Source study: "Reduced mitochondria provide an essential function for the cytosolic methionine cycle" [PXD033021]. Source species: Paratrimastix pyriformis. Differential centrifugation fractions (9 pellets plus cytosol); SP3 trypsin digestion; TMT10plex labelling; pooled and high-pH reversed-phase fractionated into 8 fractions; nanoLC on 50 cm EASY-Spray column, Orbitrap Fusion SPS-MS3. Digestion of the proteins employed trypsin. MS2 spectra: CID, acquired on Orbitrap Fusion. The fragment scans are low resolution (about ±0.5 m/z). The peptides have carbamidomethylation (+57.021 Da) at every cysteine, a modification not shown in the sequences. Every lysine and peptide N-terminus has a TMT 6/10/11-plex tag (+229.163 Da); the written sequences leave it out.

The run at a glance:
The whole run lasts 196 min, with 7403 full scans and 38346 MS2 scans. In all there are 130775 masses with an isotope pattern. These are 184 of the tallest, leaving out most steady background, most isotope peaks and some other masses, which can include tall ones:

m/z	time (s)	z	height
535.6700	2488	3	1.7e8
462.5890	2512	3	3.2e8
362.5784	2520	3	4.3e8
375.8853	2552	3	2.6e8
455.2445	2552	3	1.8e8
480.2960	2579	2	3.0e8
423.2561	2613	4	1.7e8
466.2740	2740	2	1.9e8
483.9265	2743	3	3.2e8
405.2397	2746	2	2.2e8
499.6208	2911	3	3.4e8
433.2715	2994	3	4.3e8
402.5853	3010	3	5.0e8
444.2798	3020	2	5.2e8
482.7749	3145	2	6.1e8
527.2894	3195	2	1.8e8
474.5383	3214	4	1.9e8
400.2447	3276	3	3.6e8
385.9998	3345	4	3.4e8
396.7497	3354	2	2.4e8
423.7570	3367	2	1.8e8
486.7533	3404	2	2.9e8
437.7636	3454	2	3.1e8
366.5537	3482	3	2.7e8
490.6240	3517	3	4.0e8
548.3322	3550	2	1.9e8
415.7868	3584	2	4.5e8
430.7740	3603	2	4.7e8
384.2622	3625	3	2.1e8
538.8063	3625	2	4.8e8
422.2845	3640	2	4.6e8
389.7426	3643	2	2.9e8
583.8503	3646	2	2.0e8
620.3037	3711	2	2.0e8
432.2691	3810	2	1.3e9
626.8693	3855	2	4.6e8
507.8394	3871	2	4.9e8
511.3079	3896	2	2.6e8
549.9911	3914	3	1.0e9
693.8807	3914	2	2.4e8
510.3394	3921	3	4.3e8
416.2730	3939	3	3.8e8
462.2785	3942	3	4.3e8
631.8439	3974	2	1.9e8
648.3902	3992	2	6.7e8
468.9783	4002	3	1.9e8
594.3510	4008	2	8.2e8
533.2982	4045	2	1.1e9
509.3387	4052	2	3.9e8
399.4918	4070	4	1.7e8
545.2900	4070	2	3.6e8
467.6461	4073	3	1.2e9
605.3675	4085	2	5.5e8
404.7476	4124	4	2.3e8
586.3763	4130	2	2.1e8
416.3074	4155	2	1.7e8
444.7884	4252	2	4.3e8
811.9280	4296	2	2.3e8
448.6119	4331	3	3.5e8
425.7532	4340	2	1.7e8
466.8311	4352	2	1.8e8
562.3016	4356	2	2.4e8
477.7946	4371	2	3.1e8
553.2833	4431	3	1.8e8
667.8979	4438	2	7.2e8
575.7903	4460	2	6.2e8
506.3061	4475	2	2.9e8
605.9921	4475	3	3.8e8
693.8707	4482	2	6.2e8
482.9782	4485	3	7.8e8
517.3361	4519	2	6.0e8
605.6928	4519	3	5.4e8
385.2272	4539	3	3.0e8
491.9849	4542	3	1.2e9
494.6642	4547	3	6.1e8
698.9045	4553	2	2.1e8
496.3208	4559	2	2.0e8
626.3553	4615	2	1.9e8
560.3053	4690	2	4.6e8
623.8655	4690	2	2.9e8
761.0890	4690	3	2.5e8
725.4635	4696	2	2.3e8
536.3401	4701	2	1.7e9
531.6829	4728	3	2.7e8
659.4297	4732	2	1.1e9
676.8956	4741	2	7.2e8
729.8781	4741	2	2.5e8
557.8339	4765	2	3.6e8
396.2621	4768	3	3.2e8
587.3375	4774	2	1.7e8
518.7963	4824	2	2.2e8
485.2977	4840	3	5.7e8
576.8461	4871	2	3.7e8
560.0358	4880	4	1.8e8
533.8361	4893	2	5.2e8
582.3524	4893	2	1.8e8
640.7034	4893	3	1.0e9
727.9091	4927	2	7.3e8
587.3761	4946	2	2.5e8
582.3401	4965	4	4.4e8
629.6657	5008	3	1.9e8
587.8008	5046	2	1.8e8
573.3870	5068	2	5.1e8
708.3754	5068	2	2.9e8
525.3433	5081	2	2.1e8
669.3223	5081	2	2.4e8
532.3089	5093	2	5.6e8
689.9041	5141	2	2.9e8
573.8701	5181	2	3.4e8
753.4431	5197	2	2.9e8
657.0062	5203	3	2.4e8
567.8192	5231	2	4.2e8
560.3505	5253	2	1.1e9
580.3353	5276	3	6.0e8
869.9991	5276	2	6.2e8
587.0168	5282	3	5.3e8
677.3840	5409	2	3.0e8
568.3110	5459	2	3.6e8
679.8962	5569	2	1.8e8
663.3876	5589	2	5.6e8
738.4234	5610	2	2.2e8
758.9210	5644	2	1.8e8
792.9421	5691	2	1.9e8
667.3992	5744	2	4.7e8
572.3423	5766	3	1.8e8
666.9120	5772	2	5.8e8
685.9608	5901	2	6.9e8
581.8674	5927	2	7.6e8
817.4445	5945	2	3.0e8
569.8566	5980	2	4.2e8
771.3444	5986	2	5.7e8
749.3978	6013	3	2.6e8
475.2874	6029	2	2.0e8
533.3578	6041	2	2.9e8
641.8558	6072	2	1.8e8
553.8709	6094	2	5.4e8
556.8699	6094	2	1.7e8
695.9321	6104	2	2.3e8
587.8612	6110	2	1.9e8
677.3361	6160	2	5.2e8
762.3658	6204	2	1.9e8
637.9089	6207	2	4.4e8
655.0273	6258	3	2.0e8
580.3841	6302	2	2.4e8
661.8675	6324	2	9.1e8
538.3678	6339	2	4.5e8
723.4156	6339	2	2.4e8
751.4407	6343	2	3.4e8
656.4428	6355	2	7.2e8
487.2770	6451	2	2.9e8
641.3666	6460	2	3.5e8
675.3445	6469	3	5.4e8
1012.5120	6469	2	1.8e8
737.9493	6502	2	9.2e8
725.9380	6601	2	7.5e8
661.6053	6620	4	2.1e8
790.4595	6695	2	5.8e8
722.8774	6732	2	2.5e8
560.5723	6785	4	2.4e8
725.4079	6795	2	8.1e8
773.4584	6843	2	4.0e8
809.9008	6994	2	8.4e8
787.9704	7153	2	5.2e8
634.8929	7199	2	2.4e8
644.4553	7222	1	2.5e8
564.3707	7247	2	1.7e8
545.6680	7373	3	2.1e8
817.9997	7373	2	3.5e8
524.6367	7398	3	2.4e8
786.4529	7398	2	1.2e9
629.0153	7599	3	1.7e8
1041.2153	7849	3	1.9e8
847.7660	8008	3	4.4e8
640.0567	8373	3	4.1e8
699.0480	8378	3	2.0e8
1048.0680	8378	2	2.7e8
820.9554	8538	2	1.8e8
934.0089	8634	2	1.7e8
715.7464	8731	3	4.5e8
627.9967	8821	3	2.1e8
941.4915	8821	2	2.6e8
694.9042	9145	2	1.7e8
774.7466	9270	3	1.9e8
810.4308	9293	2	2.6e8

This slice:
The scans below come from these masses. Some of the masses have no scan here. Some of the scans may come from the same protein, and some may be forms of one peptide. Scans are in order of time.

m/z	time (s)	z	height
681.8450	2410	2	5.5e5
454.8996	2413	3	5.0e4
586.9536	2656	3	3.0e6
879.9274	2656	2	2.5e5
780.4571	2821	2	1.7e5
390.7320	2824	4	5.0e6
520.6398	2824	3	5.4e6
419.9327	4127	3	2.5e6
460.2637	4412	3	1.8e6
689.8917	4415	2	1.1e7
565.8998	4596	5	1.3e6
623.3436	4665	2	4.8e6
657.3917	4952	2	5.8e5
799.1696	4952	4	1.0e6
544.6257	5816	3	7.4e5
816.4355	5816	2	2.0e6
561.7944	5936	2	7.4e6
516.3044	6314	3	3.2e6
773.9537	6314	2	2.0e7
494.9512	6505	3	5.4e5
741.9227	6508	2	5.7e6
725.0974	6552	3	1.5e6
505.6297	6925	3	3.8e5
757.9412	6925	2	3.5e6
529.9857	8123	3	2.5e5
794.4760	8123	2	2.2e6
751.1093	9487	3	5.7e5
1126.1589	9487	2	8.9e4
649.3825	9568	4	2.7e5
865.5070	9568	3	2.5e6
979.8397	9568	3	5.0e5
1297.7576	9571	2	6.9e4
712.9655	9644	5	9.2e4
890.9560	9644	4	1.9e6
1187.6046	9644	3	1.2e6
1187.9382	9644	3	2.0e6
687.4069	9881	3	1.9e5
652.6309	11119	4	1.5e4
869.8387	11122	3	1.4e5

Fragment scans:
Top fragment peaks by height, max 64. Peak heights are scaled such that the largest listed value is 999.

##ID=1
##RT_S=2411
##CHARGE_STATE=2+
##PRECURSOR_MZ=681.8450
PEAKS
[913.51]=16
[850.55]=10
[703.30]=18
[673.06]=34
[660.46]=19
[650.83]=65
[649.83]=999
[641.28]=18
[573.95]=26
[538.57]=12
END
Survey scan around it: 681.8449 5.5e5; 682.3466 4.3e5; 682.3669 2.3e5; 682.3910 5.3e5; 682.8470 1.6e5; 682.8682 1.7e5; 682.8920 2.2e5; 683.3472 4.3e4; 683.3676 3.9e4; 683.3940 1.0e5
Peak identities:
* 913.51 = b6
* 673.06 = p-H2O++
Possible sequences:
#1 ANCQPIM(ox)QR (good)
From: Pre-mRNA-splicing factor cef-1 (PAPYR_7033, A0ABQ8UDV5)

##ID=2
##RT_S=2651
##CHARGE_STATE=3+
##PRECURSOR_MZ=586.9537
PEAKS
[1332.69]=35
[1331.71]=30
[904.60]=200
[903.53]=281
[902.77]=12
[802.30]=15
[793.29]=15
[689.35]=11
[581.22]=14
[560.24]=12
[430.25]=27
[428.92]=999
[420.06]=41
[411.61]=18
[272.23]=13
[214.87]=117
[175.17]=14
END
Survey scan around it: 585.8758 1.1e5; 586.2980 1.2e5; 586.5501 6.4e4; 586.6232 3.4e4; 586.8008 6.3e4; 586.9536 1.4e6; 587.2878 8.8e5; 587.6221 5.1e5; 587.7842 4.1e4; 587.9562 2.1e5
Peak identities:
* 175.17 = y1
* 214.87 = y3++
* 428.92 = y7++
* 689.35 = b4
* 903.53 = b6
* 1331.71 = b10
* 420.06 = y7-H2O++
* 904.60 = b6 isotope
Possible sequences:
#1 DNETVDPSEDPRR (good)
From: Pre-mRNA-splicing factor cef-1 (PAPYR_7033, A0ABQ8UDV5)

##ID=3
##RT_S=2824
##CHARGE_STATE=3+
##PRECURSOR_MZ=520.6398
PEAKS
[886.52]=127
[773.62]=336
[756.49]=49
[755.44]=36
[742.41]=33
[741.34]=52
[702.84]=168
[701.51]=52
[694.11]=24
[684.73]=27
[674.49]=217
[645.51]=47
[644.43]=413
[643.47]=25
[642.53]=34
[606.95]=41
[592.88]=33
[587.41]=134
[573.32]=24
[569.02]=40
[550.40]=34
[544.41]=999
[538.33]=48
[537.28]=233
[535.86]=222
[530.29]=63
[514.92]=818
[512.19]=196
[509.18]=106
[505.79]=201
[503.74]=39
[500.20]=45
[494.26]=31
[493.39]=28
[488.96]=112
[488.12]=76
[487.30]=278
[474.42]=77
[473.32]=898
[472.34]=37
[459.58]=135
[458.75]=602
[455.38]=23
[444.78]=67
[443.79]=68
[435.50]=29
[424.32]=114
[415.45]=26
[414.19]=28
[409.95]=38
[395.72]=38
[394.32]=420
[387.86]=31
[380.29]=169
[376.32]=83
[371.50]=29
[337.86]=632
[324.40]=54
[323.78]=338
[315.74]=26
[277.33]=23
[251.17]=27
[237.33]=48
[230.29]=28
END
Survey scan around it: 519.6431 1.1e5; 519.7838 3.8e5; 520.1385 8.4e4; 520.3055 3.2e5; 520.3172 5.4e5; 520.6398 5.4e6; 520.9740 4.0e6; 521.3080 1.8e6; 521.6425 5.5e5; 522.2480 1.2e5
Peak identities:
* 376.32 = y1
* 473.32 = y2
* 587.41 = y3
* 644.43 = y4
* 773.62 = y5
* 886.52 = y6
* 443.79 = y6++
* 512.19 = y7++
* 569.02 = y8++
* 424.32 = b2
* 537.28 = b3
* 674.49 = b4
* 337.86 = b4++
* 394.32 = b5++
* 458.75 = b6++
* 487.30 = b7++
* 544.41 = b8++
* 592.88 = b9++
* 455.38 = y2-H2O
* 514.92 = p-H2O+++
* 474.42 = y2 isotope
* 538.33 = b3 isotope
* 645.51 = y4 isotope
Possible sequences:
#1 GHLHLEGNPK (firm)
From: glutamate--tRNA ligase (PAPYR_6554, A0ABQ8UM84)

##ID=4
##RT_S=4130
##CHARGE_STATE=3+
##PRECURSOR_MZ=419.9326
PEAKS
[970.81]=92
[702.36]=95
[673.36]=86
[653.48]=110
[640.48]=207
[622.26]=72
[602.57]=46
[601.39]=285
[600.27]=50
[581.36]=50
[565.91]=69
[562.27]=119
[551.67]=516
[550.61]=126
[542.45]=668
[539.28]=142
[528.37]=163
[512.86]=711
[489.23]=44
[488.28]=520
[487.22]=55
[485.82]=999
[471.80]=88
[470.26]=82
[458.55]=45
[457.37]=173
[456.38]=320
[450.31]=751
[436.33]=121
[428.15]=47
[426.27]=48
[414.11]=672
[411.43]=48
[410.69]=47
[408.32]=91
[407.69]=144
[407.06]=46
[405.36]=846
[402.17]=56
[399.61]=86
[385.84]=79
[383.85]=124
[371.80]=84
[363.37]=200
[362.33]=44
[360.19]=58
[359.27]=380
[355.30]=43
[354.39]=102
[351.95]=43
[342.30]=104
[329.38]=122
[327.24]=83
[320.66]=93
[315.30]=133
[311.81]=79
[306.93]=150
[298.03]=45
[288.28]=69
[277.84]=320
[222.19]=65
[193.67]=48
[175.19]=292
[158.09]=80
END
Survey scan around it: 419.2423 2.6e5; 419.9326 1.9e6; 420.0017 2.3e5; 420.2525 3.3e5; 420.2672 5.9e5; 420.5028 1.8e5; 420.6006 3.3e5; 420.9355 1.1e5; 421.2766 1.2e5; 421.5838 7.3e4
Peak identities:
* 175.19 = y1
* 288.28 = y2
* 359.27 = y3
* 488.28 = y4
* 601.39 = y5
* 702.36 = y6
* 351.95 = y6++
* 408.32 = y7++
* 193.67 = b1++
* 222.19 = b2++
* 329.38 = b4++
* 385.84 = b5++
* 450.31 = b6++
* 970.81 = b7
* 485.82 = b7++
* 542.45 = b8++
* 158.09 = y1-NH3
* 342.30 = y3-NH3
* 426.27 = b2-NH3
* 539.28 = b3-NH3
* 528.37 = a3
* 414.11 = p-H2O+++
* 360.19 = y3 isotope
* 489.23 = y4 isotope
* 602.57 = y5 isotope
Possible sequences:
#1 RGLTIEALR (firm)
From: glutamate--tRNA ligase (PAPYR_6554, A0ABQ8UM84)

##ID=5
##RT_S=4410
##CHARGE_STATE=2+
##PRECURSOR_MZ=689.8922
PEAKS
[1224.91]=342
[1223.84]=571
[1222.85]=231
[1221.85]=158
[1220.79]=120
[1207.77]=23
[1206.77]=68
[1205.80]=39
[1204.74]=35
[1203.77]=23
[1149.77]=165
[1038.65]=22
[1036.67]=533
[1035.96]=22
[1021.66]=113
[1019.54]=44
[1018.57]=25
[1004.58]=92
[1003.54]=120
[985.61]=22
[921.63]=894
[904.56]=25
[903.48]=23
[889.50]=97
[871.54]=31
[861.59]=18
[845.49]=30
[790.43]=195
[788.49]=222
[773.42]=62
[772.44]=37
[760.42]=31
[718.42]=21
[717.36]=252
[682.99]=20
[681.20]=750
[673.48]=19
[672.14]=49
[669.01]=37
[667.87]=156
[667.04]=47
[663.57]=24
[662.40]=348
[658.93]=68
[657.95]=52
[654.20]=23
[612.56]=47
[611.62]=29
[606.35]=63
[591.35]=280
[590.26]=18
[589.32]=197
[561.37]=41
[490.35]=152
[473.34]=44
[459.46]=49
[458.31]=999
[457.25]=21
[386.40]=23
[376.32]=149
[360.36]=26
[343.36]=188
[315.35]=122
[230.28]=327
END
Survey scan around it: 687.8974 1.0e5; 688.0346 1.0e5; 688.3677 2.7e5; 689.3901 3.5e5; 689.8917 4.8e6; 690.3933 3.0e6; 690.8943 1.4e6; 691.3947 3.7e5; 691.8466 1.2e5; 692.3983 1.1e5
Peak identities:
* 376.32 = y1
* 490.35 = y2
* 591.35 = y3
* 662.40 = y4
* 790.43 = y5
* 921.63 = y6
* 1036.67 = y7
* 343.36 = b1
* 458.31 = b2
* 589.32 = b3
* 717.36 = b4
* 788.49 = b5
* 889.50 = b6
* 1003.54 = b7
* 473.34 = y2-NH3
* 772.44 = y5-H2O
* 773.42 = y5-NH3
* 903.48 = y6-H2O
* 904.56 = y6-NH3
* 1018.57 = y7-H2O
* 1019.54 = y7-NH3
* 871.54 = b6-H2O
* 985.61 = b7-H2O
* 315.35 = a1
* 561.37 = a3
* 760.42 = a5
* 681.20 = p-H2O++
* 459.46 = b2 isotope
* 590.26 = b3 isotope
* 663.57 = y4 isotope
* 718.42 = b4 isotope
* 1004.58 = b7 isotope
Possible sequences:
#1 IDMQATNK (firm)
From: glutamate--tRNA ligase (PAPYR_6554, A0ABQ8UM84)

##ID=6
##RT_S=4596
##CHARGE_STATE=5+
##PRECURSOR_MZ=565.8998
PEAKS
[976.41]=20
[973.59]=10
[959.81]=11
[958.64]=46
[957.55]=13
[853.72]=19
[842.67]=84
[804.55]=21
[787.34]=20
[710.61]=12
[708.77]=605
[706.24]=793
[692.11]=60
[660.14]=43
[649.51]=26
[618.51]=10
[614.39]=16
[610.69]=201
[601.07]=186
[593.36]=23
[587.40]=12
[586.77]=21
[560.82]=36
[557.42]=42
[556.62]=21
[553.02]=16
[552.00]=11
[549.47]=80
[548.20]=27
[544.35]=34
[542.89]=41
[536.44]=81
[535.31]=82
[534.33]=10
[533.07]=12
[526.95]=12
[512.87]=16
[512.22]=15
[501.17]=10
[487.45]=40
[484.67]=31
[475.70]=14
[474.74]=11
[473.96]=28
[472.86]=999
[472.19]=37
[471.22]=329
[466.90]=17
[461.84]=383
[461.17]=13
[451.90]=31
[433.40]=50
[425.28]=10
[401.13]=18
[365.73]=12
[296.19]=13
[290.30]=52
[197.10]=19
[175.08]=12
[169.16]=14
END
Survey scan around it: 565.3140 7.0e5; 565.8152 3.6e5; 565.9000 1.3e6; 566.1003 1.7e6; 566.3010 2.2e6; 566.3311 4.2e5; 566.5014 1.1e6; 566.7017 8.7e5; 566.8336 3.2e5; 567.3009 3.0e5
Peak identities:
* 593.36 = y3
* 451.90 = y6++
* 487.45 = y7++
* 560.82 = y8++
* 610.69 = y9++
* 660.14 = y10++
* 708.77 = y11++
* 472.86 = y11+++
* 542.89 = y13+++
* 601.07 = b8++
* 706.24 = b10++
* 471.22 = b10+++
Possible sequences:
#1 QYGAHNYHPLPVVFATAHGCK (firm)
From: Ornithine aminotransferase (PAPYR_2291, A0ABQ8URU6)

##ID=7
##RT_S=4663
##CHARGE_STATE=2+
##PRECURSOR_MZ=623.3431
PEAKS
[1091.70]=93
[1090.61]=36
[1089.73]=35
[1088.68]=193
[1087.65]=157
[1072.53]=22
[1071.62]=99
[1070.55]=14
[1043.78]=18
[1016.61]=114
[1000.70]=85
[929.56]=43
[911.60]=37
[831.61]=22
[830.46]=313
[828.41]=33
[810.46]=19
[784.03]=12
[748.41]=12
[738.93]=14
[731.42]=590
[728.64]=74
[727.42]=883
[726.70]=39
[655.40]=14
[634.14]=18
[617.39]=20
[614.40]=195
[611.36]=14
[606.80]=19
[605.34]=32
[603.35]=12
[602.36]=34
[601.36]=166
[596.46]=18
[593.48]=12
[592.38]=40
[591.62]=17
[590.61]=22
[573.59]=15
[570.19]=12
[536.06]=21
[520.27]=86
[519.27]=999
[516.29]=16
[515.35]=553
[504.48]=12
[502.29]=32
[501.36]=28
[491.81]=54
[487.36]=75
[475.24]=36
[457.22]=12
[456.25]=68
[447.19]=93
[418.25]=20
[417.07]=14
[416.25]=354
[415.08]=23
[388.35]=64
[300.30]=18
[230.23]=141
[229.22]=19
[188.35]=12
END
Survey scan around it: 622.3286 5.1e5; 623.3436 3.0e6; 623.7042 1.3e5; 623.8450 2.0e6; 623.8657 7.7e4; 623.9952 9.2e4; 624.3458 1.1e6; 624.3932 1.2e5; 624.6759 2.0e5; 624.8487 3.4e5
Peak identities:
* 519.27 = y5
* 731.42 = y7
* 830.46 = y8
* 416.25 = b1
* 515.35 = b2
* 727.42 = b4
* 828.41 = b5
* 929.56 = b6
* 1000.70 = b7
* 1071.62 = b8
* 501.36 = y5-H2O
* 502.29 = y5-NH3
* 911.60 = b6-H2O
* 388.35 = a1
* 487.36 = a2
* 614.40 = p-H2O++
* 417.07 = b1 isotope
* 516.29 = b2 isotope
* 520.27 = y5 isotope
* 831.61 = y8 isotope
* 1072.53 = b8 isotope
Possible sequences:
#1 WVPDTTAAR (firm)
From: O-Glycosyl hydrolase family 30 (PAPYR_7898, A0ABQ8UEG7)

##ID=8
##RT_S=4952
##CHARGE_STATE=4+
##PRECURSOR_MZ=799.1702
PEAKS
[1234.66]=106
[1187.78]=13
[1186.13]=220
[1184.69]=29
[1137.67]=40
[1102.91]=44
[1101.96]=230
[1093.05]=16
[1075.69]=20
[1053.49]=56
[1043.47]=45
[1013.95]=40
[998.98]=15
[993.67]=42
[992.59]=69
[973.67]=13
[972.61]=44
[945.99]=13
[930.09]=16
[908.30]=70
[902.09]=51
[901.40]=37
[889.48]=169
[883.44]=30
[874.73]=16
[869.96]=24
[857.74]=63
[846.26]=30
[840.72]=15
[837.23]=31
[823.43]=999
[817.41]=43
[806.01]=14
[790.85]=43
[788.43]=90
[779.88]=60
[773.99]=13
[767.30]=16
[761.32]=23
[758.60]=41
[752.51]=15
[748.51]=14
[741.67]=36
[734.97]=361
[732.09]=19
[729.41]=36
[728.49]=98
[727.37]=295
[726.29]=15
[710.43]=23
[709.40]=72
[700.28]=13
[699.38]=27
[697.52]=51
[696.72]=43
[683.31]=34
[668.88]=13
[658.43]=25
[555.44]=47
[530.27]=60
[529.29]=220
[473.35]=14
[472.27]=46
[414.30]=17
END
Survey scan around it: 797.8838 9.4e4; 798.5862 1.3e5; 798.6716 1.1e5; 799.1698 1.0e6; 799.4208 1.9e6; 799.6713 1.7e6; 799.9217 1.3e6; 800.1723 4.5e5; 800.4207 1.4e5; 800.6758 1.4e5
Peak identities:
* 472.27 = y4
* 658.43 = y6
* 972.61 = y9
* 555.44 = y10++
* 761.32 = y14++
* 1101.96 = y18++
* 734.97 = y18+++
* 823.43 = y21+++
* 889.48 = y23+++
* 529.29 = b3
* 727.37 = b5
* 992.59 = b8
* 709.40 = b5-H2O
* 473.35 = y4 isotope
* 530.27 = b3 isotope
* 710.43 = b5-H2O isotope
* 728.49 = b5 isotope
* 973.67 = y9 isotope
* 993.67 = b8 isotope
Possible sequences:
#1 PSDPTPPAPPKEEGPEHDQAADLIAR (firm)
From: Pre-mRNA-splicing factor cef-1 (PAPYR_7033, A0ABQ8UDV5)

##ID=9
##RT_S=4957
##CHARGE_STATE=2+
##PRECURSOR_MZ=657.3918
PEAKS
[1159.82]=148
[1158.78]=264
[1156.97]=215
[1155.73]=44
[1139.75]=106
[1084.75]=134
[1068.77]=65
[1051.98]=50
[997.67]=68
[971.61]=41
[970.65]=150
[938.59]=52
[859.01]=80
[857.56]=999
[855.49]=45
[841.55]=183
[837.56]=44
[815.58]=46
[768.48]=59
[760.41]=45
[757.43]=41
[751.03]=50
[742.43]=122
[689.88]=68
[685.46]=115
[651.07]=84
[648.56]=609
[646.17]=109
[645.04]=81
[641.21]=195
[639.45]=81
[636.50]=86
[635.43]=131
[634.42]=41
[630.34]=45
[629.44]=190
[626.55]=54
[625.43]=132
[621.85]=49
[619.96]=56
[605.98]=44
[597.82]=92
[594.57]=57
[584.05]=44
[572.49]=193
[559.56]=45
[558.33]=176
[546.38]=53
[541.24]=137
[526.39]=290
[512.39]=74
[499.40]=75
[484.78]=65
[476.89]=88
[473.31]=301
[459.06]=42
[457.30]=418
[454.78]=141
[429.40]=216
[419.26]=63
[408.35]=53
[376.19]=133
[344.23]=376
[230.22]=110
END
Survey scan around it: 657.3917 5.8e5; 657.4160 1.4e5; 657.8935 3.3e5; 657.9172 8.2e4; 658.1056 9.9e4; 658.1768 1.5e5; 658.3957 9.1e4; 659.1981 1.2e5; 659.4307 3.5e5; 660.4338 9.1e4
Peak identities:
* 376.19 = y4
* 473.31 = y5
* 742.43 = y8
* 855.49 = y9
* 841.55 = b7
* 938.59 = b8
* 1139.75 = b11
* 837.56 = y9-H2O
* 625.43 = b5-H2O
* 344.23 = a2
* 572.49 = b4 or y6
* 648.56 = p-H2O++
* 626.55 = b5-H2O isotope
Possible sequences:
#1 AASIAVVPGSGR (tentative)
From: Coatomer subunit gamma (CopG) (PAPYR_2265, A0ABQ8UWT7), if the peptide is right

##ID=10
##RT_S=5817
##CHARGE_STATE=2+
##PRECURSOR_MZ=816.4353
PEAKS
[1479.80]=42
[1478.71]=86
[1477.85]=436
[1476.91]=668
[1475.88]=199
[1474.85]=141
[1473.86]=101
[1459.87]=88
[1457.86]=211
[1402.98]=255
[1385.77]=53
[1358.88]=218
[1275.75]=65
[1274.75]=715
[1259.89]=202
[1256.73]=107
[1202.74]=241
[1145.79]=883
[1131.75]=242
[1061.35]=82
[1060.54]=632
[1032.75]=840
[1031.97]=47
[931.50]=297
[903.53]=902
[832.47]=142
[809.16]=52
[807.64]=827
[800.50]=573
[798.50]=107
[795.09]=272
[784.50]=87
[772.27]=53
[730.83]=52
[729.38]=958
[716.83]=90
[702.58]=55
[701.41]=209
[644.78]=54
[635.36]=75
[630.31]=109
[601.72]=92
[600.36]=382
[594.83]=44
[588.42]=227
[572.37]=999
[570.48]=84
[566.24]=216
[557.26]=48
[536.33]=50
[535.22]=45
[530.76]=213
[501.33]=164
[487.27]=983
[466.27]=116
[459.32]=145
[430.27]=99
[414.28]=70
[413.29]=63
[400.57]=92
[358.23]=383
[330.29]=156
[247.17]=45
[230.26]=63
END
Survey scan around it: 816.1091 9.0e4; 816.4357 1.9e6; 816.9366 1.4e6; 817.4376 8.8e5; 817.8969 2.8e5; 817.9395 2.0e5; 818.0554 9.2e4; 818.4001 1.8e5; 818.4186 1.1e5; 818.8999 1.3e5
Peak identities:
* 430.27 = y4
* 501.33 = y5
* 572.37 = y6
* 701.41 = y7
* 832.47 = y8
* 903.53 = y9
* 1032.75 = y10
* 1145.79 = y11
* 1274.75 = y12
* 358.23 = b1
* 487.27 = b2
* 600.36 = b3
* 729.38 = b4
* 800.50 = b5
* 931.50 = b6
* 1060.54 = b7
* 1131.75 = b8
* 1202.74 = b9
* 1259.89 = b10
* 1358.88 = b11
* 1457.86 = b12
* 413.29 = y4-NH3
* 1256.73 = y12-H2O
* 330.29 = a1
* 459.32 = a2
* 807.64 = p-H2O++
* 702.58 = y7 isotope
* 1061.35 = b7 isotope
* 1275.75 = y12 isotope
Possible sequences:
#1 QEIEAMEAAGVVR (firm)
From: Pre-mRNA-splicing factor cef-1 (PAPYR_7033, A0ABQ8UDV5)

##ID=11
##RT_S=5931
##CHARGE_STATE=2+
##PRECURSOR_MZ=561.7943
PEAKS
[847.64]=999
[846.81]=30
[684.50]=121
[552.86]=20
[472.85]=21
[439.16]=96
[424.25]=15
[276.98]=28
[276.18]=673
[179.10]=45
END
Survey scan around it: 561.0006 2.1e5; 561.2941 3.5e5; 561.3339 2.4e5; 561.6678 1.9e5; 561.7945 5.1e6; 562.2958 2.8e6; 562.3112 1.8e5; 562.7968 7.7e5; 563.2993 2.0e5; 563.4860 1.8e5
Peak identities:
* 179.10 = y1
* 276.18 = y2
* 439.16 = y3
* 684.50 = b6
* 847.64 = b7
Possible sequences:
#1 ALGGGVYPC (good)
From: Ornithine aminotransferase (PAPYR_2291, A0ABQ8URU6)

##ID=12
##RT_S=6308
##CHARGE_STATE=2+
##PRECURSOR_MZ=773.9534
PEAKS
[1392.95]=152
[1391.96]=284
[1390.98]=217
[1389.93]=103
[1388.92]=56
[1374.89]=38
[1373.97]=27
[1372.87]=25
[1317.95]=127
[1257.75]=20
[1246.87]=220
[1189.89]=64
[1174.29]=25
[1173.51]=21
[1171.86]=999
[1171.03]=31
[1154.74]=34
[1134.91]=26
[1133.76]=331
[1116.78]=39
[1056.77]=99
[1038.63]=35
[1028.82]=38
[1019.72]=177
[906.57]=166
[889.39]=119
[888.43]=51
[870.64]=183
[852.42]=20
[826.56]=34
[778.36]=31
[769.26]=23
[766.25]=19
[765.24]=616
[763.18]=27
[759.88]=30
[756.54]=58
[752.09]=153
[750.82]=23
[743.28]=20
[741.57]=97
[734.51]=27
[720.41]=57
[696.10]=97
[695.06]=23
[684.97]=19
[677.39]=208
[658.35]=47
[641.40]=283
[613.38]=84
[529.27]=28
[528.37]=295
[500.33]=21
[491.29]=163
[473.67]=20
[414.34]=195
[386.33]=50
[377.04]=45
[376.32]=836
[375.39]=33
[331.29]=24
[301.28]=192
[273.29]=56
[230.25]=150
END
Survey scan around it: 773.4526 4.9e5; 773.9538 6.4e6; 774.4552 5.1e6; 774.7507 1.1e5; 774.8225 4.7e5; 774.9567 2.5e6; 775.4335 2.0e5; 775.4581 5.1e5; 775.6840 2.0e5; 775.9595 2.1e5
Peak identities:
* 376.32 = y1
* 491.29 = y2
* 677.39 = y3
* 778.36 = y4
* 906.57 = y5
* 1019.72 = y6
* 1133.76 = y7
* 1246.87 = y8
* 301.28 = b1
* 414.34 = b2
* 528.37 = b3
* 641.40 = b4
* 870.64 = b6
* 1056.77 = b7
* 1171.86 = b8
* 888.43 = y5-H2O
* 889.39 = y5-NH3
* 1116.78 = y7-NH3
* 1038.63 = b7-H2O
* 1154.74 = b8-NH3
* 273.29 = a1
* 386.33 = a2
* 500.33 = a3
* 741.57 = a5
* 765.24 = p-H2O++
* 529.27 = b3 isotope
* 1134.91 = y7 isotope
Possible sequences:
#1 AINLQTWDK (firm)
From: glutamate--tRNA ligase (PAPYR_6554, A0ABQ8UM84)

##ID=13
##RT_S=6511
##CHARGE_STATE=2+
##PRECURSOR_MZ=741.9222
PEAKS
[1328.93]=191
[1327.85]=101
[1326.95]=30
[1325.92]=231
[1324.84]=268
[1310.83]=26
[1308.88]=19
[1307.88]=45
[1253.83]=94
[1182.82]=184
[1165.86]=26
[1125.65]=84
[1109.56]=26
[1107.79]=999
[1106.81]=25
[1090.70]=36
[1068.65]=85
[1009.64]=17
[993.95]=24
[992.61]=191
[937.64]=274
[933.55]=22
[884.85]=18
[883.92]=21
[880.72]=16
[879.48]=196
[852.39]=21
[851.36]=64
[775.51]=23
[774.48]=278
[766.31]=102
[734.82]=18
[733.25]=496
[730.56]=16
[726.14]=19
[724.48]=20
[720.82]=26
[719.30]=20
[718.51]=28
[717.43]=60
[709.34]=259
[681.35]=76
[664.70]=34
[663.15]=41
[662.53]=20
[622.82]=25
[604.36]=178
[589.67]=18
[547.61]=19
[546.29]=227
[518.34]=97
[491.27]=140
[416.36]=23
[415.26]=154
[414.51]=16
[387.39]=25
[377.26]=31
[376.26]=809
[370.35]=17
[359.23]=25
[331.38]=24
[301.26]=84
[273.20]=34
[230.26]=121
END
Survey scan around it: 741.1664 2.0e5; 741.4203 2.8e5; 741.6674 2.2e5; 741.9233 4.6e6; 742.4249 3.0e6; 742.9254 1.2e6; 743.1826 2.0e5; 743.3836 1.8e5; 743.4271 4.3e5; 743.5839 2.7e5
Peak identities:
* 376.26 = y1
* 491.27 = y2
* 604.36 = y3
* 717.43 = y4
* 774.48 = y5
* 937.64 = y6
* 1068.65 = y7
* 1182.82 = y8
* 301.26 = b1
* 415.26 = b2
* 546.29 = b3
* 709.34 = b4
* 766.31 = b5
* 879.48 = b6
* 992.61 = b7
* 1107.79 = b8
* 1090.70 = b8-NH3
* 273.20 = a1
* 387.39 = a2
* 518.34 = a3
* 681.35 = a4
* 733.25 = p-H2O++
* 377.26 = y1 isotope
* 416.36 = b2 isotope
* 718.51 = y4 isotope
* 775.51 = y5 isotope
Possible sequences:
#1 ANMYGLLDK (firm)
From: ceramide glucosyltransferase (PAPYR_4873, A0ABQ8UJB9)

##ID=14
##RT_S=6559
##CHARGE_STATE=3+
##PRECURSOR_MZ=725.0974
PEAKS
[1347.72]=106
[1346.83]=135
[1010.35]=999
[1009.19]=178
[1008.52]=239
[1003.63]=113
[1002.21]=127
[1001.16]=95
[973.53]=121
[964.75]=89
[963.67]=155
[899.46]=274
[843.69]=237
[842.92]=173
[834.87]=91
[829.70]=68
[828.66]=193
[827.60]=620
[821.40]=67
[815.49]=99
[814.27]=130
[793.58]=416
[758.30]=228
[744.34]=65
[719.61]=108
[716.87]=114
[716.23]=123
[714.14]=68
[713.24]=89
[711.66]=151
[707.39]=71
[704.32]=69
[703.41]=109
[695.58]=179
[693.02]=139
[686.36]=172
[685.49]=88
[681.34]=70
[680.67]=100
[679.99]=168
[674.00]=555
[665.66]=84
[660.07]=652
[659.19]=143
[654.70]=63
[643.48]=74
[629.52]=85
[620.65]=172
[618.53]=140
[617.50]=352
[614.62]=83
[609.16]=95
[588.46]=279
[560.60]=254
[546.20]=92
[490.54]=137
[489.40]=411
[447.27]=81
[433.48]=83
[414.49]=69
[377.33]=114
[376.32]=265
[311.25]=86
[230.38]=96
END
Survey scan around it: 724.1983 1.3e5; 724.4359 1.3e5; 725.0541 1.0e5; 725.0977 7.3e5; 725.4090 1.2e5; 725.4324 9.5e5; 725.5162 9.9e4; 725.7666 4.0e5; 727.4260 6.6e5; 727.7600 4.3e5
Peak identities:
* 376.32 = y1
* 489.40 = y2
* 588.46 = y3
* 827.60 = y6
* 414.49 = y6++
* 560.60 = b7++
* 617.50 = b8++
* 1346.83 = b9
* 674.00 = b9++
* 793.58 = b12++
* 842.92 = b13++
* 973.53 = b6-NH3
* 899.46 = b14++ or y14++
* 490.54 = y2 isotope
* 828.66 = y6 isotope
* 1347.72 = b9 isotope
Possible sequences:
#1 FQSLREENLPAAVLK (firm)
From: Pre-mRNA-splicing factor cef-1 (PAPYR_7033, A0ABQ8UDV5)

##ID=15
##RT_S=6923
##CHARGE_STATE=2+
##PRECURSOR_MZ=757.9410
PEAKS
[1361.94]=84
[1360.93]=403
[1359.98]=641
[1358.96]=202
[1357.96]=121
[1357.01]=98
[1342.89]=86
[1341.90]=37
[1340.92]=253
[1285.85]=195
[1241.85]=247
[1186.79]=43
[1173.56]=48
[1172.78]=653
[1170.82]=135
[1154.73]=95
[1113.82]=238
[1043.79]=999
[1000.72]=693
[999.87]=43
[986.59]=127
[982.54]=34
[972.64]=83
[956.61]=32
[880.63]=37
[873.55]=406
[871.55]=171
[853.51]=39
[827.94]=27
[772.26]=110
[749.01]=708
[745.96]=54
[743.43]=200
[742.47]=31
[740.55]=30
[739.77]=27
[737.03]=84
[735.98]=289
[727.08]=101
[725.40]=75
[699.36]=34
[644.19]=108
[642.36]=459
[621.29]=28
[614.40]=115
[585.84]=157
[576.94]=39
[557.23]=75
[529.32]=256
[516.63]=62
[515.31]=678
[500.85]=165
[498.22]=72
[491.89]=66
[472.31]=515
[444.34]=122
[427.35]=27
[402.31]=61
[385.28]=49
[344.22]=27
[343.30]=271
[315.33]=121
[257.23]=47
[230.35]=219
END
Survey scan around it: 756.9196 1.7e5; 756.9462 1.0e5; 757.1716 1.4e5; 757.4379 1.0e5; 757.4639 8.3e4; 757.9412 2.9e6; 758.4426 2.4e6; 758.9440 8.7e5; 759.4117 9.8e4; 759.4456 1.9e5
Peak identities:
* 402.31 = y4
* 515.31 = y5
* 644.19 = y6
* 772.26 = y7
* 873.55 = y8
* 986.59 = y9
* 1043.79 = y10
* 1172.78 = y11
* 343.30 = b1
* 472.31 = b2
* 529.32 = b3
* 642.36 = b4
* 743.43 = b5
* 871.55 = b6
* 1000.72 = b7
* 1113.82 = b8
* 1170.82 = b9
* 1241.85 = b10
* 1340.92 = b11
* 257.23 = y2-NH3
* 385.28 = y4-NH3
* 498.22 = y5-NH3
* 1154.73 = y11-H2O
* 725.40 = b5-H2O
* 853.51 = b6-H2O
* 982.54 = b7-H2O
* 315.33 = a1
* 444.34 = a2
* 614.40 = a4
* 972.64 = a7
* 749.01 = p-H2O++
* 1341.90 = b11 isotope
Possible sequences:
#1 LEGLTQELGAVR (firm)
From: Pre-mRNA-splicing factor cef-1 (PAPYR_7033, A0ABQ8UDV5)

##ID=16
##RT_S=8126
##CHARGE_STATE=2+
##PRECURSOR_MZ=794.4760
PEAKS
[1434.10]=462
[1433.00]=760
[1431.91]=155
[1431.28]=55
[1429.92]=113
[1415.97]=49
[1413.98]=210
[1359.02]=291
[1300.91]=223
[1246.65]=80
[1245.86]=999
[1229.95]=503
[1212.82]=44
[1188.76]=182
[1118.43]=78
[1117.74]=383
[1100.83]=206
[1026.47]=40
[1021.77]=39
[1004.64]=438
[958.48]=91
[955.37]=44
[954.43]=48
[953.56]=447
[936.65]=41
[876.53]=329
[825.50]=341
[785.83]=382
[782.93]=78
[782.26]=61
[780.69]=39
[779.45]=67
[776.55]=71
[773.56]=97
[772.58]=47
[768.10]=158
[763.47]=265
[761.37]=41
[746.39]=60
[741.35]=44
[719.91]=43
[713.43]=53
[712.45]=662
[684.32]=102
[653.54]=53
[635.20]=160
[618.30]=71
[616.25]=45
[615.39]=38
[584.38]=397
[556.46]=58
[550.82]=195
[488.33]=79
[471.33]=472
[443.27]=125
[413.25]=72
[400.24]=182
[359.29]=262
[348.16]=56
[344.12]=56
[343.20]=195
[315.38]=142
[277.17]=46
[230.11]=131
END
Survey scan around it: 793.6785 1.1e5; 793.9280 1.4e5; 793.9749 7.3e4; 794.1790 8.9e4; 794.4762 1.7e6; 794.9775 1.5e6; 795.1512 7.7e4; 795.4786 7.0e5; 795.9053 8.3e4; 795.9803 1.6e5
Peak identities:
* 359.29 = y3
* 488.33 = y4
* 635.20 = y5
* 763.47 = y6
* 876.53 = y7
* 1004.64 = y8
* 1117.74 = y9
* 1188.76 = y10
* 1245.86 = y11
* 343.20 = b1
* 400.24 = b2
* 471.33 = b3
* 584.38 = b4
* 712.45 = b5
* 825.50 = b6
* 953.56 = b7
* 1100.83 = b8
* 1229.95 = b9
* 1300.91 = b10
* 1413.98 = b11
* 618.30 = y5-NH3
* 746.39 = y6-NH3
* 936.65 = b7-NH3
* 1212.82 = b9-NH3
* 315.38 = a1
* 443.27 = a3
* 556.46 = a4
* 684.32 = a5
* 785.83 = p-H2O++
* 713.43 = b5 isotope
* 954.43 = b7 isotope
Possible sequences:
#1 LGALQLQFEALR (firm)
From: Pre-mRNA-splicing factor cef-1 (PAPYR_7033, A0ABQ8UDV5)

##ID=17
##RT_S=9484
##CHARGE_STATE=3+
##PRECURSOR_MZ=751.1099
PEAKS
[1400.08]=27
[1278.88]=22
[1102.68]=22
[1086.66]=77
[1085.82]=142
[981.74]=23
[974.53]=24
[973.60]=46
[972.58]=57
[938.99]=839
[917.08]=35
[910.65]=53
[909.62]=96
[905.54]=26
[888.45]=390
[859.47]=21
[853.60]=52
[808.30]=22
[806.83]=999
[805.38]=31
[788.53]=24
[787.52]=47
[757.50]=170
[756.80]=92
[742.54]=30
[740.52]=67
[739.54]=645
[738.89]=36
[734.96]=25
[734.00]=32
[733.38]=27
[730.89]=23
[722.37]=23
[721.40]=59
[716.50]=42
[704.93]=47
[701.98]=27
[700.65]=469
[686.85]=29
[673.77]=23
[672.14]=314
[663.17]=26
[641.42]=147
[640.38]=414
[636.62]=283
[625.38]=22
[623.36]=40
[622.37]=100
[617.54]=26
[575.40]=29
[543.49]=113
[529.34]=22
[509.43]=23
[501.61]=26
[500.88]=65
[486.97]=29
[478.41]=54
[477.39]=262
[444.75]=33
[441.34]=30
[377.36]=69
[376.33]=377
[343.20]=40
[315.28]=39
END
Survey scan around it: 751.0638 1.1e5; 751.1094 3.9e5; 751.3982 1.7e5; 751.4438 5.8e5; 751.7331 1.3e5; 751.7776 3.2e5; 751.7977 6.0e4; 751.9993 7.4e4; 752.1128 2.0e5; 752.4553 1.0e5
Peak identities:
* 376.33 = y1
* 477.39 = y2
* 739.54 = y4
* 909.62 = y6
* 529.34 = b3
* 859.47 = b6
* 972.58 = b7
* 1085.82 = b8
* 543.49 = b8++
* 636.62 = b9++
* 672.14 = b10++
* 700.65 = b11++
* 756.80 = b12++
* 806.83 = b13++
* 888.45 = b14++
* 938.99 = b15++
* 622.37 = y3-H2O
* 716.50 = a5
* 640.38 = y3 or y9++
* 377.36 = y1 isotope
* 478.41 = y2 isotope
* 623.36 = y3-H2O isotope
* 740.52 = y4 isotope
* 910.65 = y6 isotope
* 1086.66 = b8 isotope
Possible sequences:
#1 SVLTNDIIWAGIVYTK (firm)
From: ceramide glucosyltransferase (PAPYR_4873, A0ABQ8UJB9)

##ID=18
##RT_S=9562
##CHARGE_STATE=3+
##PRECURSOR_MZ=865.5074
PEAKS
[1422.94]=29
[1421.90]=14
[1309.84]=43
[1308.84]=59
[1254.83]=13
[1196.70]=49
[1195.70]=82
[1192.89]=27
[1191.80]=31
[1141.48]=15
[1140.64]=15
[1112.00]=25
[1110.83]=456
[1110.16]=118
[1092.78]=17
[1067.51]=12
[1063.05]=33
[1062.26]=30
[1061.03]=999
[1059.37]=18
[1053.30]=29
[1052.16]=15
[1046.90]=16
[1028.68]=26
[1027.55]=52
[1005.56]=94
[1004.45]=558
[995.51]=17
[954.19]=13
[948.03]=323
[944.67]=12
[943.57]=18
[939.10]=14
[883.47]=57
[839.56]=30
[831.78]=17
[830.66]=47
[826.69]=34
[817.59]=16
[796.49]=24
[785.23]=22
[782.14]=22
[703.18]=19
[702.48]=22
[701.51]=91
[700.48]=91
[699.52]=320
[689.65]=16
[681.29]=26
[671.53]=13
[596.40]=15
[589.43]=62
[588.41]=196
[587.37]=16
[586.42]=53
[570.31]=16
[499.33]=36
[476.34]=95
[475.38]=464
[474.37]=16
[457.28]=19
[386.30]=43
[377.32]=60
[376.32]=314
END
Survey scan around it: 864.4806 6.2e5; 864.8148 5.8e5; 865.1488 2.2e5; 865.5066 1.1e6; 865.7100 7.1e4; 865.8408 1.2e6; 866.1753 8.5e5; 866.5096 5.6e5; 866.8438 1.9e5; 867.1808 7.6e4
Peak identities:
* 376.32 = y1
* 475.38 = y2
* 588.41 = y3
* 701.51 = y4
* 830.66 = y5
* 386.30 = b2
* 499.33 = b3
* 586.42 = b4
* 699.52 = b5
* 796.49 = b6
* 1191.80 = b10
* 826.69 = b14++
* 1004.45 = b17++
* 1061.03 = b18++
* 1110.16 = b19++
* 839.56 = a7
* 377.32 = y1 isotope
* 476.34 = y2 isotope
* 587.37 = b4 isotope
* 589.43 = y3 isotope
* 700.48 = b5 isotope
* 831.78 = y5 isotope
* 1192.89 = b10 isotope
Possible sequences:
#1 GVLSLPAPQVSDEELELIVK (firm)
From: Pre-mRNA-splicing factor cef-1 (PAPYR_7033, A0ABQ8UDV5)

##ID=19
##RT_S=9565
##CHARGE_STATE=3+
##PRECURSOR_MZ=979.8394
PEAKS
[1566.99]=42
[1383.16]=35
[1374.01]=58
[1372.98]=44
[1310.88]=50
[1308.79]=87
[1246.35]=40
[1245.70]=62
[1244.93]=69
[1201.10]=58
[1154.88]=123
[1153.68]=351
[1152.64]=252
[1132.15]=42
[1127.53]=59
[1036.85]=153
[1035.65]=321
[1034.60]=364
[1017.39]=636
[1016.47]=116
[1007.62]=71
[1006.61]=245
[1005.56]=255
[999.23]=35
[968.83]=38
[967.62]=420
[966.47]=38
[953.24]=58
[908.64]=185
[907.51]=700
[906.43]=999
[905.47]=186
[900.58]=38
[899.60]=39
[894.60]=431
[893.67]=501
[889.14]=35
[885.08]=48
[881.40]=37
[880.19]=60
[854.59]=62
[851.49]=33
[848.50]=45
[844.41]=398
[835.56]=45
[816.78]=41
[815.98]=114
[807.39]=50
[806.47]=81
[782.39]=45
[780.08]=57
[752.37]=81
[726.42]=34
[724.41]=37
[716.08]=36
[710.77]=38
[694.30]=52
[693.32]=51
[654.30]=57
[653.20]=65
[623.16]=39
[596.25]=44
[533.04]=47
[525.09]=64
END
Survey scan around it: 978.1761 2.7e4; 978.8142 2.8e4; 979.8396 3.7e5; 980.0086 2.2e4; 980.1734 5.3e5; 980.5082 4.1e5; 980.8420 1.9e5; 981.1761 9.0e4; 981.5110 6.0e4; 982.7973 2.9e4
Peak identities:
* 694.30 = y6
* 906.43 = y8
* 1005.56 = y9
* 1152.64 = y10
* 1308.79 = y12
* 1017.39 = y19++
* 693.32 = b4
* 806.47 = b5
* 905.47 = b6
* 1034.60 = b7
* 780.08 = b12++
* 844.41 = b14++
* 893.67 = b15++
* 1016.47 = b17++ or b7-H2O
* 807.39 = b5 isotope
* 907.51 = y8 isotope
Possible sequences:
#1 VCGFLVEPIQGEAGVFVPDDGYLAR (good)
From: Ornithine aminotransferase (PAPYR_2291, A0ABQ8URU6)

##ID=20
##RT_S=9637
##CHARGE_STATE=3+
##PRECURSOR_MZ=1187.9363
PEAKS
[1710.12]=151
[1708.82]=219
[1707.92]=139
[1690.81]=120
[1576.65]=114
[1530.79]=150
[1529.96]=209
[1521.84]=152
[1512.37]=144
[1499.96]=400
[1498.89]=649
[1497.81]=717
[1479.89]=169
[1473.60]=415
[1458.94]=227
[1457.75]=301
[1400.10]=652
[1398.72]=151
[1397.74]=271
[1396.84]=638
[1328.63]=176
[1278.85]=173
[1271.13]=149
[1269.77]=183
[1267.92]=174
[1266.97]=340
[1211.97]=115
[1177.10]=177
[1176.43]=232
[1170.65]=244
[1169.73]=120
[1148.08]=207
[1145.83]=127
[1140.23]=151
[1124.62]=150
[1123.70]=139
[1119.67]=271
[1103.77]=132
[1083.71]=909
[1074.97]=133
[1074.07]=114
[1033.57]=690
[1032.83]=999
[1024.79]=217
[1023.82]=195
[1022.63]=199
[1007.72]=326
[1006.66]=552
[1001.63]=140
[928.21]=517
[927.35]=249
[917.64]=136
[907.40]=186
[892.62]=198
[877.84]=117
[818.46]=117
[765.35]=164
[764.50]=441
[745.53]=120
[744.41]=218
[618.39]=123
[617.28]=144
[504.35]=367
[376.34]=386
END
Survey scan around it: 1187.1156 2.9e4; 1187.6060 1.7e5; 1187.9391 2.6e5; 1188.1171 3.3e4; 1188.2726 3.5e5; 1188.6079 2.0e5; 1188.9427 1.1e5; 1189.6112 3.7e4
Peak identities:
* 376.34 = y1
* 504.35 = y2
* 764.50 = y4
* 892.62 = y5
* 1006.66 = y6
* 1119.67 = y7
* 1266.97 = y8
* 928.21 = y13++
* 1032.83 = y15++
* 1083.71 = y16++
* 1148.08 = y17++
* 1271.13 = y20++
* 1328.63 = y21++
* 744.41 = b6
* 907.40 = b7
* 1022.63 = b8
* 1123.70 = b9
* 1396.84 = b12
* 1497.81 = b13
* 1707.92 = b15
* 1278.85 = b22++
* 1400.10 = b24++
* 1473.60 = b25++
* 1529.96 = b26++
* 1269.77 = b22-H2O++
* 745.53 = b6 isotope
* 765.35 = y4 isotope
* 1007.72 = y6 isotope
* 1267.92 = y8 isotope
* 1397.74 = b12 isotope
* 1498.89 = b13 isotope
Possible sequences:
#1 AAPAGFYDTSGETPITNDQ(deam)EFLNQFLQK (tentative)
#2 AAPAGFYDTSGETPITN(deam)DQEFLNQFLQK (tentative)
The fragments leave the site open.
From: Pre-mRNA-splicing factor cef-1 (PAPYR_7033, A0ABQ8UDV5), if the peptide is right

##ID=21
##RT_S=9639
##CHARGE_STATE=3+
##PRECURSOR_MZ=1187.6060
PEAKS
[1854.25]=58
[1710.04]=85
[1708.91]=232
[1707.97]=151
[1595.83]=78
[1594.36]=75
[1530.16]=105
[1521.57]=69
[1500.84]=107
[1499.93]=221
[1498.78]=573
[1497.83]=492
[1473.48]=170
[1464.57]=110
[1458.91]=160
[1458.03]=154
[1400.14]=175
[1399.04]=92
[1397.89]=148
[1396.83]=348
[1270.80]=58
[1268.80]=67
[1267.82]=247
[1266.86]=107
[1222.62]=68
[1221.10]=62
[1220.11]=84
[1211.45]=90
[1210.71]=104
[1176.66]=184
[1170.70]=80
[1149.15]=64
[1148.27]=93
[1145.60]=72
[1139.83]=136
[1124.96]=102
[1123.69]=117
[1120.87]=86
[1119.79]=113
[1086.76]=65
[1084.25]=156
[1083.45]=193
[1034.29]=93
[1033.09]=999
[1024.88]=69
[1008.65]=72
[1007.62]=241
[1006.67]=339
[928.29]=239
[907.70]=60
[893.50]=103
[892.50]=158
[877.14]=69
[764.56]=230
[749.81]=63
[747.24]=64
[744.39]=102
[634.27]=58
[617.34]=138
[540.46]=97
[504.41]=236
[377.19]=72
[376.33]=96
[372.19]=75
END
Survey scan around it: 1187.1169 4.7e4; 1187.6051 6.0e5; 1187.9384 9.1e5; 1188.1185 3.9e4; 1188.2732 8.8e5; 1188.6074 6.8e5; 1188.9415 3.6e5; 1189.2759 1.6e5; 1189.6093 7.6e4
Peak identities:
* 376.33 = y1
* 504.41 = y2
* 764.56 = y4
* 892.50 = y5
* 1006.67 = y6
* 1119.79 = y7
* 1266.86 = y8
* 877.14 = y12++
* 1854.25 = y13
* 1220.11 = y19++
* 372.19 = b2
* 540.46 = b4
* 744.39 = b6
* 907.70 = b7
* 1123.69 = b9
* 1210.71 = b10
* 1267.82 = b11
* 1396.83 = b12
* 1497.83 = b13
* 1707.97 = b15
* 1083.45 = y16++ or b19++
* 893.50 = y5 isotope
* 1007.62 = y6 isotope
* 1120.87 = y7 isotope
* 1268.80 = b11 isotope
* 1397.89 = b12 isotope
* 1498.78 = b13 isotope
Possible sequences:
#1 AAPAGFYDTSGETPITNDQEFLNQFLQK (firm)
From: Pre-mRNA-splicing factor cef-1 (PAPYR_7033, A0ABQ8UDV5)

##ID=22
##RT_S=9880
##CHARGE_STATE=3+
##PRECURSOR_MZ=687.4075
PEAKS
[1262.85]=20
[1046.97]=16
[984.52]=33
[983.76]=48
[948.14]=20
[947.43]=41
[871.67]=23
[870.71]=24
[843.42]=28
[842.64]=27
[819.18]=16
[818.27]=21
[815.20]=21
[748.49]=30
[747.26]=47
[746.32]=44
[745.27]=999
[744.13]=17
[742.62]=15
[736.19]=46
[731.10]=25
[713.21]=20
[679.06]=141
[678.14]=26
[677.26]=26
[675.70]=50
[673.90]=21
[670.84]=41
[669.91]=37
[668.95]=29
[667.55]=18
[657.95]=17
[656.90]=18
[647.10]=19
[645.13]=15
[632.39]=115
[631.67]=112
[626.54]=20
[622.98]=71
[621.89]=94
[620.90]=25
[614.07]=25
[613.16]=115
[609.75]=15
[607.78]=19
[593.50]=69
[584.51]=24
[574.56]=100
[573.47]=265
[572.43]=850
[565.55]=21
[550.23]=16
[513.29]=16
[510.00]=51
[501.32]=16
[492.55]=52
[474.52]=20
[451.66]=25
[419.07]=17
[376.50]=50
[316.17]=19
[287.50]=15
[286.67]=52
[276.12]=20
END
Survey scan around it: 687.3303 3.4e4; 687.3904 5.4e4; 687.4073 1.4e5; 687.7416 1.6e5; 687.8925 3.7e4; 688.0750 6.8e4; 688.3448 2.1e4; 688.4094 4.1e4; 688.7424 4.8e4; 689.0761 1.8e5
Peak identities:
* 572.43 = y3
* 286.67 = y3++
* 621.89 = y9++
* 747.26 = b4
* 818.27 = b5
* 947.43 = b6
* 510.00 = b7++
* 631.67 = b9++
* 745.27 = b11++
* 613.16 = y9-H2O++ or y9-NH3++
* 573.47 = y3 isotope
Possible sequences:
#1 LTW(kyn)LAEAEDLLPVK (speculative)
From: glutamate--tRNA ligase (PAPYR_6554, A0ABQ8UM84), if the peptide is right

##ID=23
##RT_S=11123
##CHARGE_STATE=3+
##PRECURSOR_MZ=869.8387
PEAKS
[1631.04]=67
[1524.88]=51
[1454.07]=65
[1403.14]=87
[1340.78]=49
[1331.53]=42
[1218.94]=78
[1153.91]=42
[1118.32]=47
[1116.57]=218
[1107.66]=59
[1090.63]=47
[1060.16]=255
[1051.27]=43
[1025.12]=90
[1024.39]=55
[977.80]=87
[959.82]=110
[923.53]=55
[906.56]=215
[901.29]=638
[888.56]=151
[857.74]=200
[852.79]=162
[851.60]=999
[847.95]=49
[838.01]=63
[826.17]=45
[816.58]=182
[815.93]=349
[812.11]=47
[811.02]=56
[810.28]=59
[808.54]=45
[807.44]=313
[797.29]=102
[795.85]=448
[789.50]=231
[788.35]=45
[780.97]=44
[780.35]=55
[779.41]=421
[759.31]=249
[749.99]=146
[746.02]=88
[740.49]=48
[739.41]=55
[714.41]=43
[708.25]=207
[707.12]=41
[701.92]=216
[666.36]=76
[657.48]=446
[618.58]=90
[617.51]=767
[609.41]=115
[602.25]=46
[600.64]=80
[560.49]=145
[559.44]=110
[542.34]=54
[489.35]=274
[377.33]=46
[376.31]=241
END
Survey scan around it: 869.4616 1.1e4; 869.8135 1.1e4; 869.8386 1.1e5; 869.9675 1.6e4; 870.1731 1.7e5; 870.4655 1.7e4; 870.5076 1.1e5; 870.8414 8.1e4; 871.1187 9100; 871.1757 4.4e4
Peak identities:
* 376.31 = y1
* 489.35 = y2
* 560.49 = y3
* 617.51 = y4
* 807.44 = y5
* 906.56 = y6
* 1090.63 = y8
* 746.02 = y12++
* 609.41 = b3
* 708.25 = b4
* 779.41 = b5
* 559.44 = b8++
* 666.36 = b10++
* 701.92 = b11++
* 759.31 = b12++
* 1631.04 = b13
* 815.93 = b13++
* 851.60 = b14++
* 901.29 = b15++
* 1060.16 = b18++
* 1116.57 = b19++
* 542.34 = y3-H2O
* 789.50 = y5-H2O
* 888.56 = y6-H2O
* 857.74 = y14-H2O++
* 657.48 = b10-H2O++
* 1051.27 = b18-H2O++
* 1107.66 = b19-H2O++
* 377.33 = y1 isotope
* 618.58 = y4 isotope
* 780.35 = b5 isotope
* 808.54 = y5 isotope
Possible sequences:
#1 TFMVAPQLTLADLAVW(kyn)GALK (good)
From: glutamate--tRNA ligase (PAPYR_6554, A0ABQ8UM84)

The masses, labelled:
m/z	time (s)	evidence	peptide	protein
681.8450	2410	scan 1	ANCQPIM(ox)QR	Pre-mRNA-splicing factor cef-1 (A0ABQ8UDV5)
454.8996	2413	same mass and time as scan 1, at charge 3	ANCQPIM(ox)QR	Pre-mRNA-splicing factor cef-1 (A0ABQ8UDV5)
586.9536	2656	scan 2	DNETVDPSEDPRR	Pre-mRNA-splicing factor cef-1 (A0ABQ8UDV5)
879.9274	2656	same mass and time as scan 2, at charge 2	DNETVDPSEDPRR	Pre-mRNA-splicing factor cef-1 (A0ABQ8UDV5)
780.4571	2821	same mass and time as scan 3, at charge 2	GHLHLEGNPK	glutamate--tRNA ligase (A0ABQ8UM84)
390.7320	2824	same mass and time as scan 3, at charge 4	GHLHLEGNPK	glutamate--tRNA ligase (A0ABQ8UM84)
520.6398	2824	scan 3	GHLHLEGNPK	glutamate--tRNA ligase (A0ABQ8UM84)
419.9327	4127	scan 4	RGLTIEALR	glutamate--tRNA ligase (A0ABQ8UM84)
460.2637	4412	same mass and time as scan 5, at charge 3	IDMQATNK	glutamate--tRNA ligase (A0ABQ8UM84)
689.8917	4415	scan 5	IDMQATNK	glutamate--tRNA ligase (A0ABQ8UM84)
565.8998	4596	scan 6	QYGAHNYHPLPVVFATAHGCK	Ornithine aminotransferase (A0ABQ8URU6)
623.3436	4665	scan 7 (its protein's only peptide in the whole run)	WVPDTTAAR	O-Glycosyl hydrolase family 30 (A0ABQ8UEG7) (rests on one peptide)
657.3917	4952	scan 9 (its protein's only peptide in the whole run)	AASIAVVPGSGR (only a guess)	Coatomer subunit gamma (CopG) (A0ABQ8UWT7), if the peptide is right (rests on one peptide)
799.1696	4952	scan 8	PSDPTPPAPPKEEGPEHDQAADLIAR	Pre-mRNA-splicing factor cef-1 (A0ABQ8UDV5)
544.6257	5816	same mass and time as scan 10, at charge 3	QEIEAMEAAGVVR	Pre-mRNA-splicing factor cef-1 (A0ABQ8UDV5)
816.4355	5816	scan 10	QEIEAMEAAGVVR	Pre-mRNA-splicing factor cef-1 (A0ABQ8UDV5)
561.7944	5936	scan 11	ALGGGVYPC	Ornithine aminotransferase (A0ABQ8URU6)
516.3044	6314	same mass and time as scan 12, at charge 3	AINLQTWDK	glutamate--tRNA ligase (A0ABQ8UM84)
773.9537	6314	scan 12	AINLQTWDK	glutamate--tRNA ligase (A0ABQ8UM84)
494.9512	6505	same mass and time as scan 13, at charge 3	ANMYGLLDK	ceramide glucosyltransferase (A0ABQ8UJB9)
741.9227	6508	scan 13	ANMYGLLDK	ceramide glucosyltransferase (A0ABQ8UJB9)
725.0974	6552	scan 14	FQSLREENLPAAVLK	Pre-mRNA-splicing factor cef-1 (A0ABQ8UDV5)
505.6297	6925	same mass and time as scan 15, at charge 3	LEGLTQELGAVR	Pre-mRNA-splicing factor cef-1 (A0ABQ8UDV5)
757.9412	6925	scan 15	LEGLTQELGAVR	Pre-mRNA-splicing factor cef-1 (A0ABQ8UDV5)
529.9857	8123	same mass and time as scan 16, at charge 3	LGALQLQFEALR	Pre-mRNA-splicing factor cef-1 (A0ABQ8UDV5)
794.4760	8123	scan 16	LGALQLQFEALR	Pre-mRNA-splicing factor cef-1 (A0ABQ8UDV5)
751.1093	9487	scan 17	SVLTNDIIWAGIVYTK	ceramide glucosyltransferase (A0ABQ8UJB9)
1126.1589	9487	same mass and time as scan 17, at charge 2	SVLTNDIIWAGIVYTK	ceramide glucosyltransferase (A0ABQ8UJB9)
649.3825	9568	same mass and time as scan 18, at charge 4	GVLSLPAPQVSDEELELIVK	Pre-mRNA-splicing factor cef-1 (A0ABQ8UDV5)
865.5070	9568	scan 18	GVLSLPAPQVSDEELELIVK	Pre-mRNA-splicing factor cef-1 (A0ABQ8UDV5)
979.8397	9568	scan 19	VCGFLVEPIQGEAGVFVPDDGYLAR	Ornithine aminotransferase (A0ABQ8URU6)
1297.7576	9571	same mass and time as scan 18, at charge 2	GVLSLPAPQVSDEELELIVK	Pre-mRNA-splicing factor cef-1 (A0ABQ8UDV5)
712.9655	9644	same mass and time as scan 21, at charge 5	AAPAGFYDTSGETPITNDQEFLNQFLQK	Pre-mRNA-splicing factor cef-1 (A0ABQ8UDV5)
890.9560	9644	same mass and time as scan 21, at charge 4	AAPAGFYDTSGETPITNDQEFLNQFLQK	Pre-mRNA-splicing factor cef-1 (A0ABQ8UDV5)
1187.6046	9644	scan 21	AAPAGFYDTSGETPITNDQEFLNQFLQK	Pre-mRNA-splicing factor cef-1 (A0ABQ8UDV5)
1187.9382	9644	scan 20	AAPAGFYDTSGETPITNDQ(deam)EFLNQFLQK (only a guess)	Pre-mRNA-splicing factor cef-1 (A0ABQ8UDV5), if the peptide is right
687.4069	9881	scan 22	LTW(kyn)LAEAEDLLPVK (only a guess)	glutamate--tRNA ligase (A0ABQ8UM84), if the peptide is right
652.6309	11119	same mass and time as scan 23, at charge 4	TFMVAPQLTLADLAVW(kyn)GALK	glutamate--tRNA ligase (A0ABQ8UM84)
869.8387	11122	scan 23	TFMVAPQLTLADLAVW(kyn)GALK	glutamate--tRNA ligase (A0ABQ8UM84)

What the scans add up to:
- Scans 1, 2, 8, 10, 14, 15, 16, 18 and 21: 9 peptides of Pre-mRNA-splicing factor cef-1 (PAPYR_7033, A0ABQ8UDV5). These scans cover residues 88-100, 197-224, 246-260, 274-293, 508-533, 627-638, 657-665, 705-716 and 731-743 of its 771 residues. Scan 20 may belong here too.
- Scans 3, 4, 5, 12 and 23: 5 peptides of glutamate--tRNA ligase (PAPYR_6554, A0ABQ8UM84). These scans cover residues 108-127, 387-394, 509-517, 528-536 and 638-647 of its 756 residues. Scan 22 may belong here too.
- Scans 6, 11 and 19: 3 peptides of Ornithine aminotransferase (PAPYR_2291, A0ABQ8URU6). These scans cover residues 30-50, 207-231 and 276-284 of its 435 residues.
- Scans 13 and 17: 2 peptides of ceramide glucosyltransferase (PAPYR_4873, A0ABQ8UJB9). These scans cover residues 144-152 and 326-341 of its 491 residues.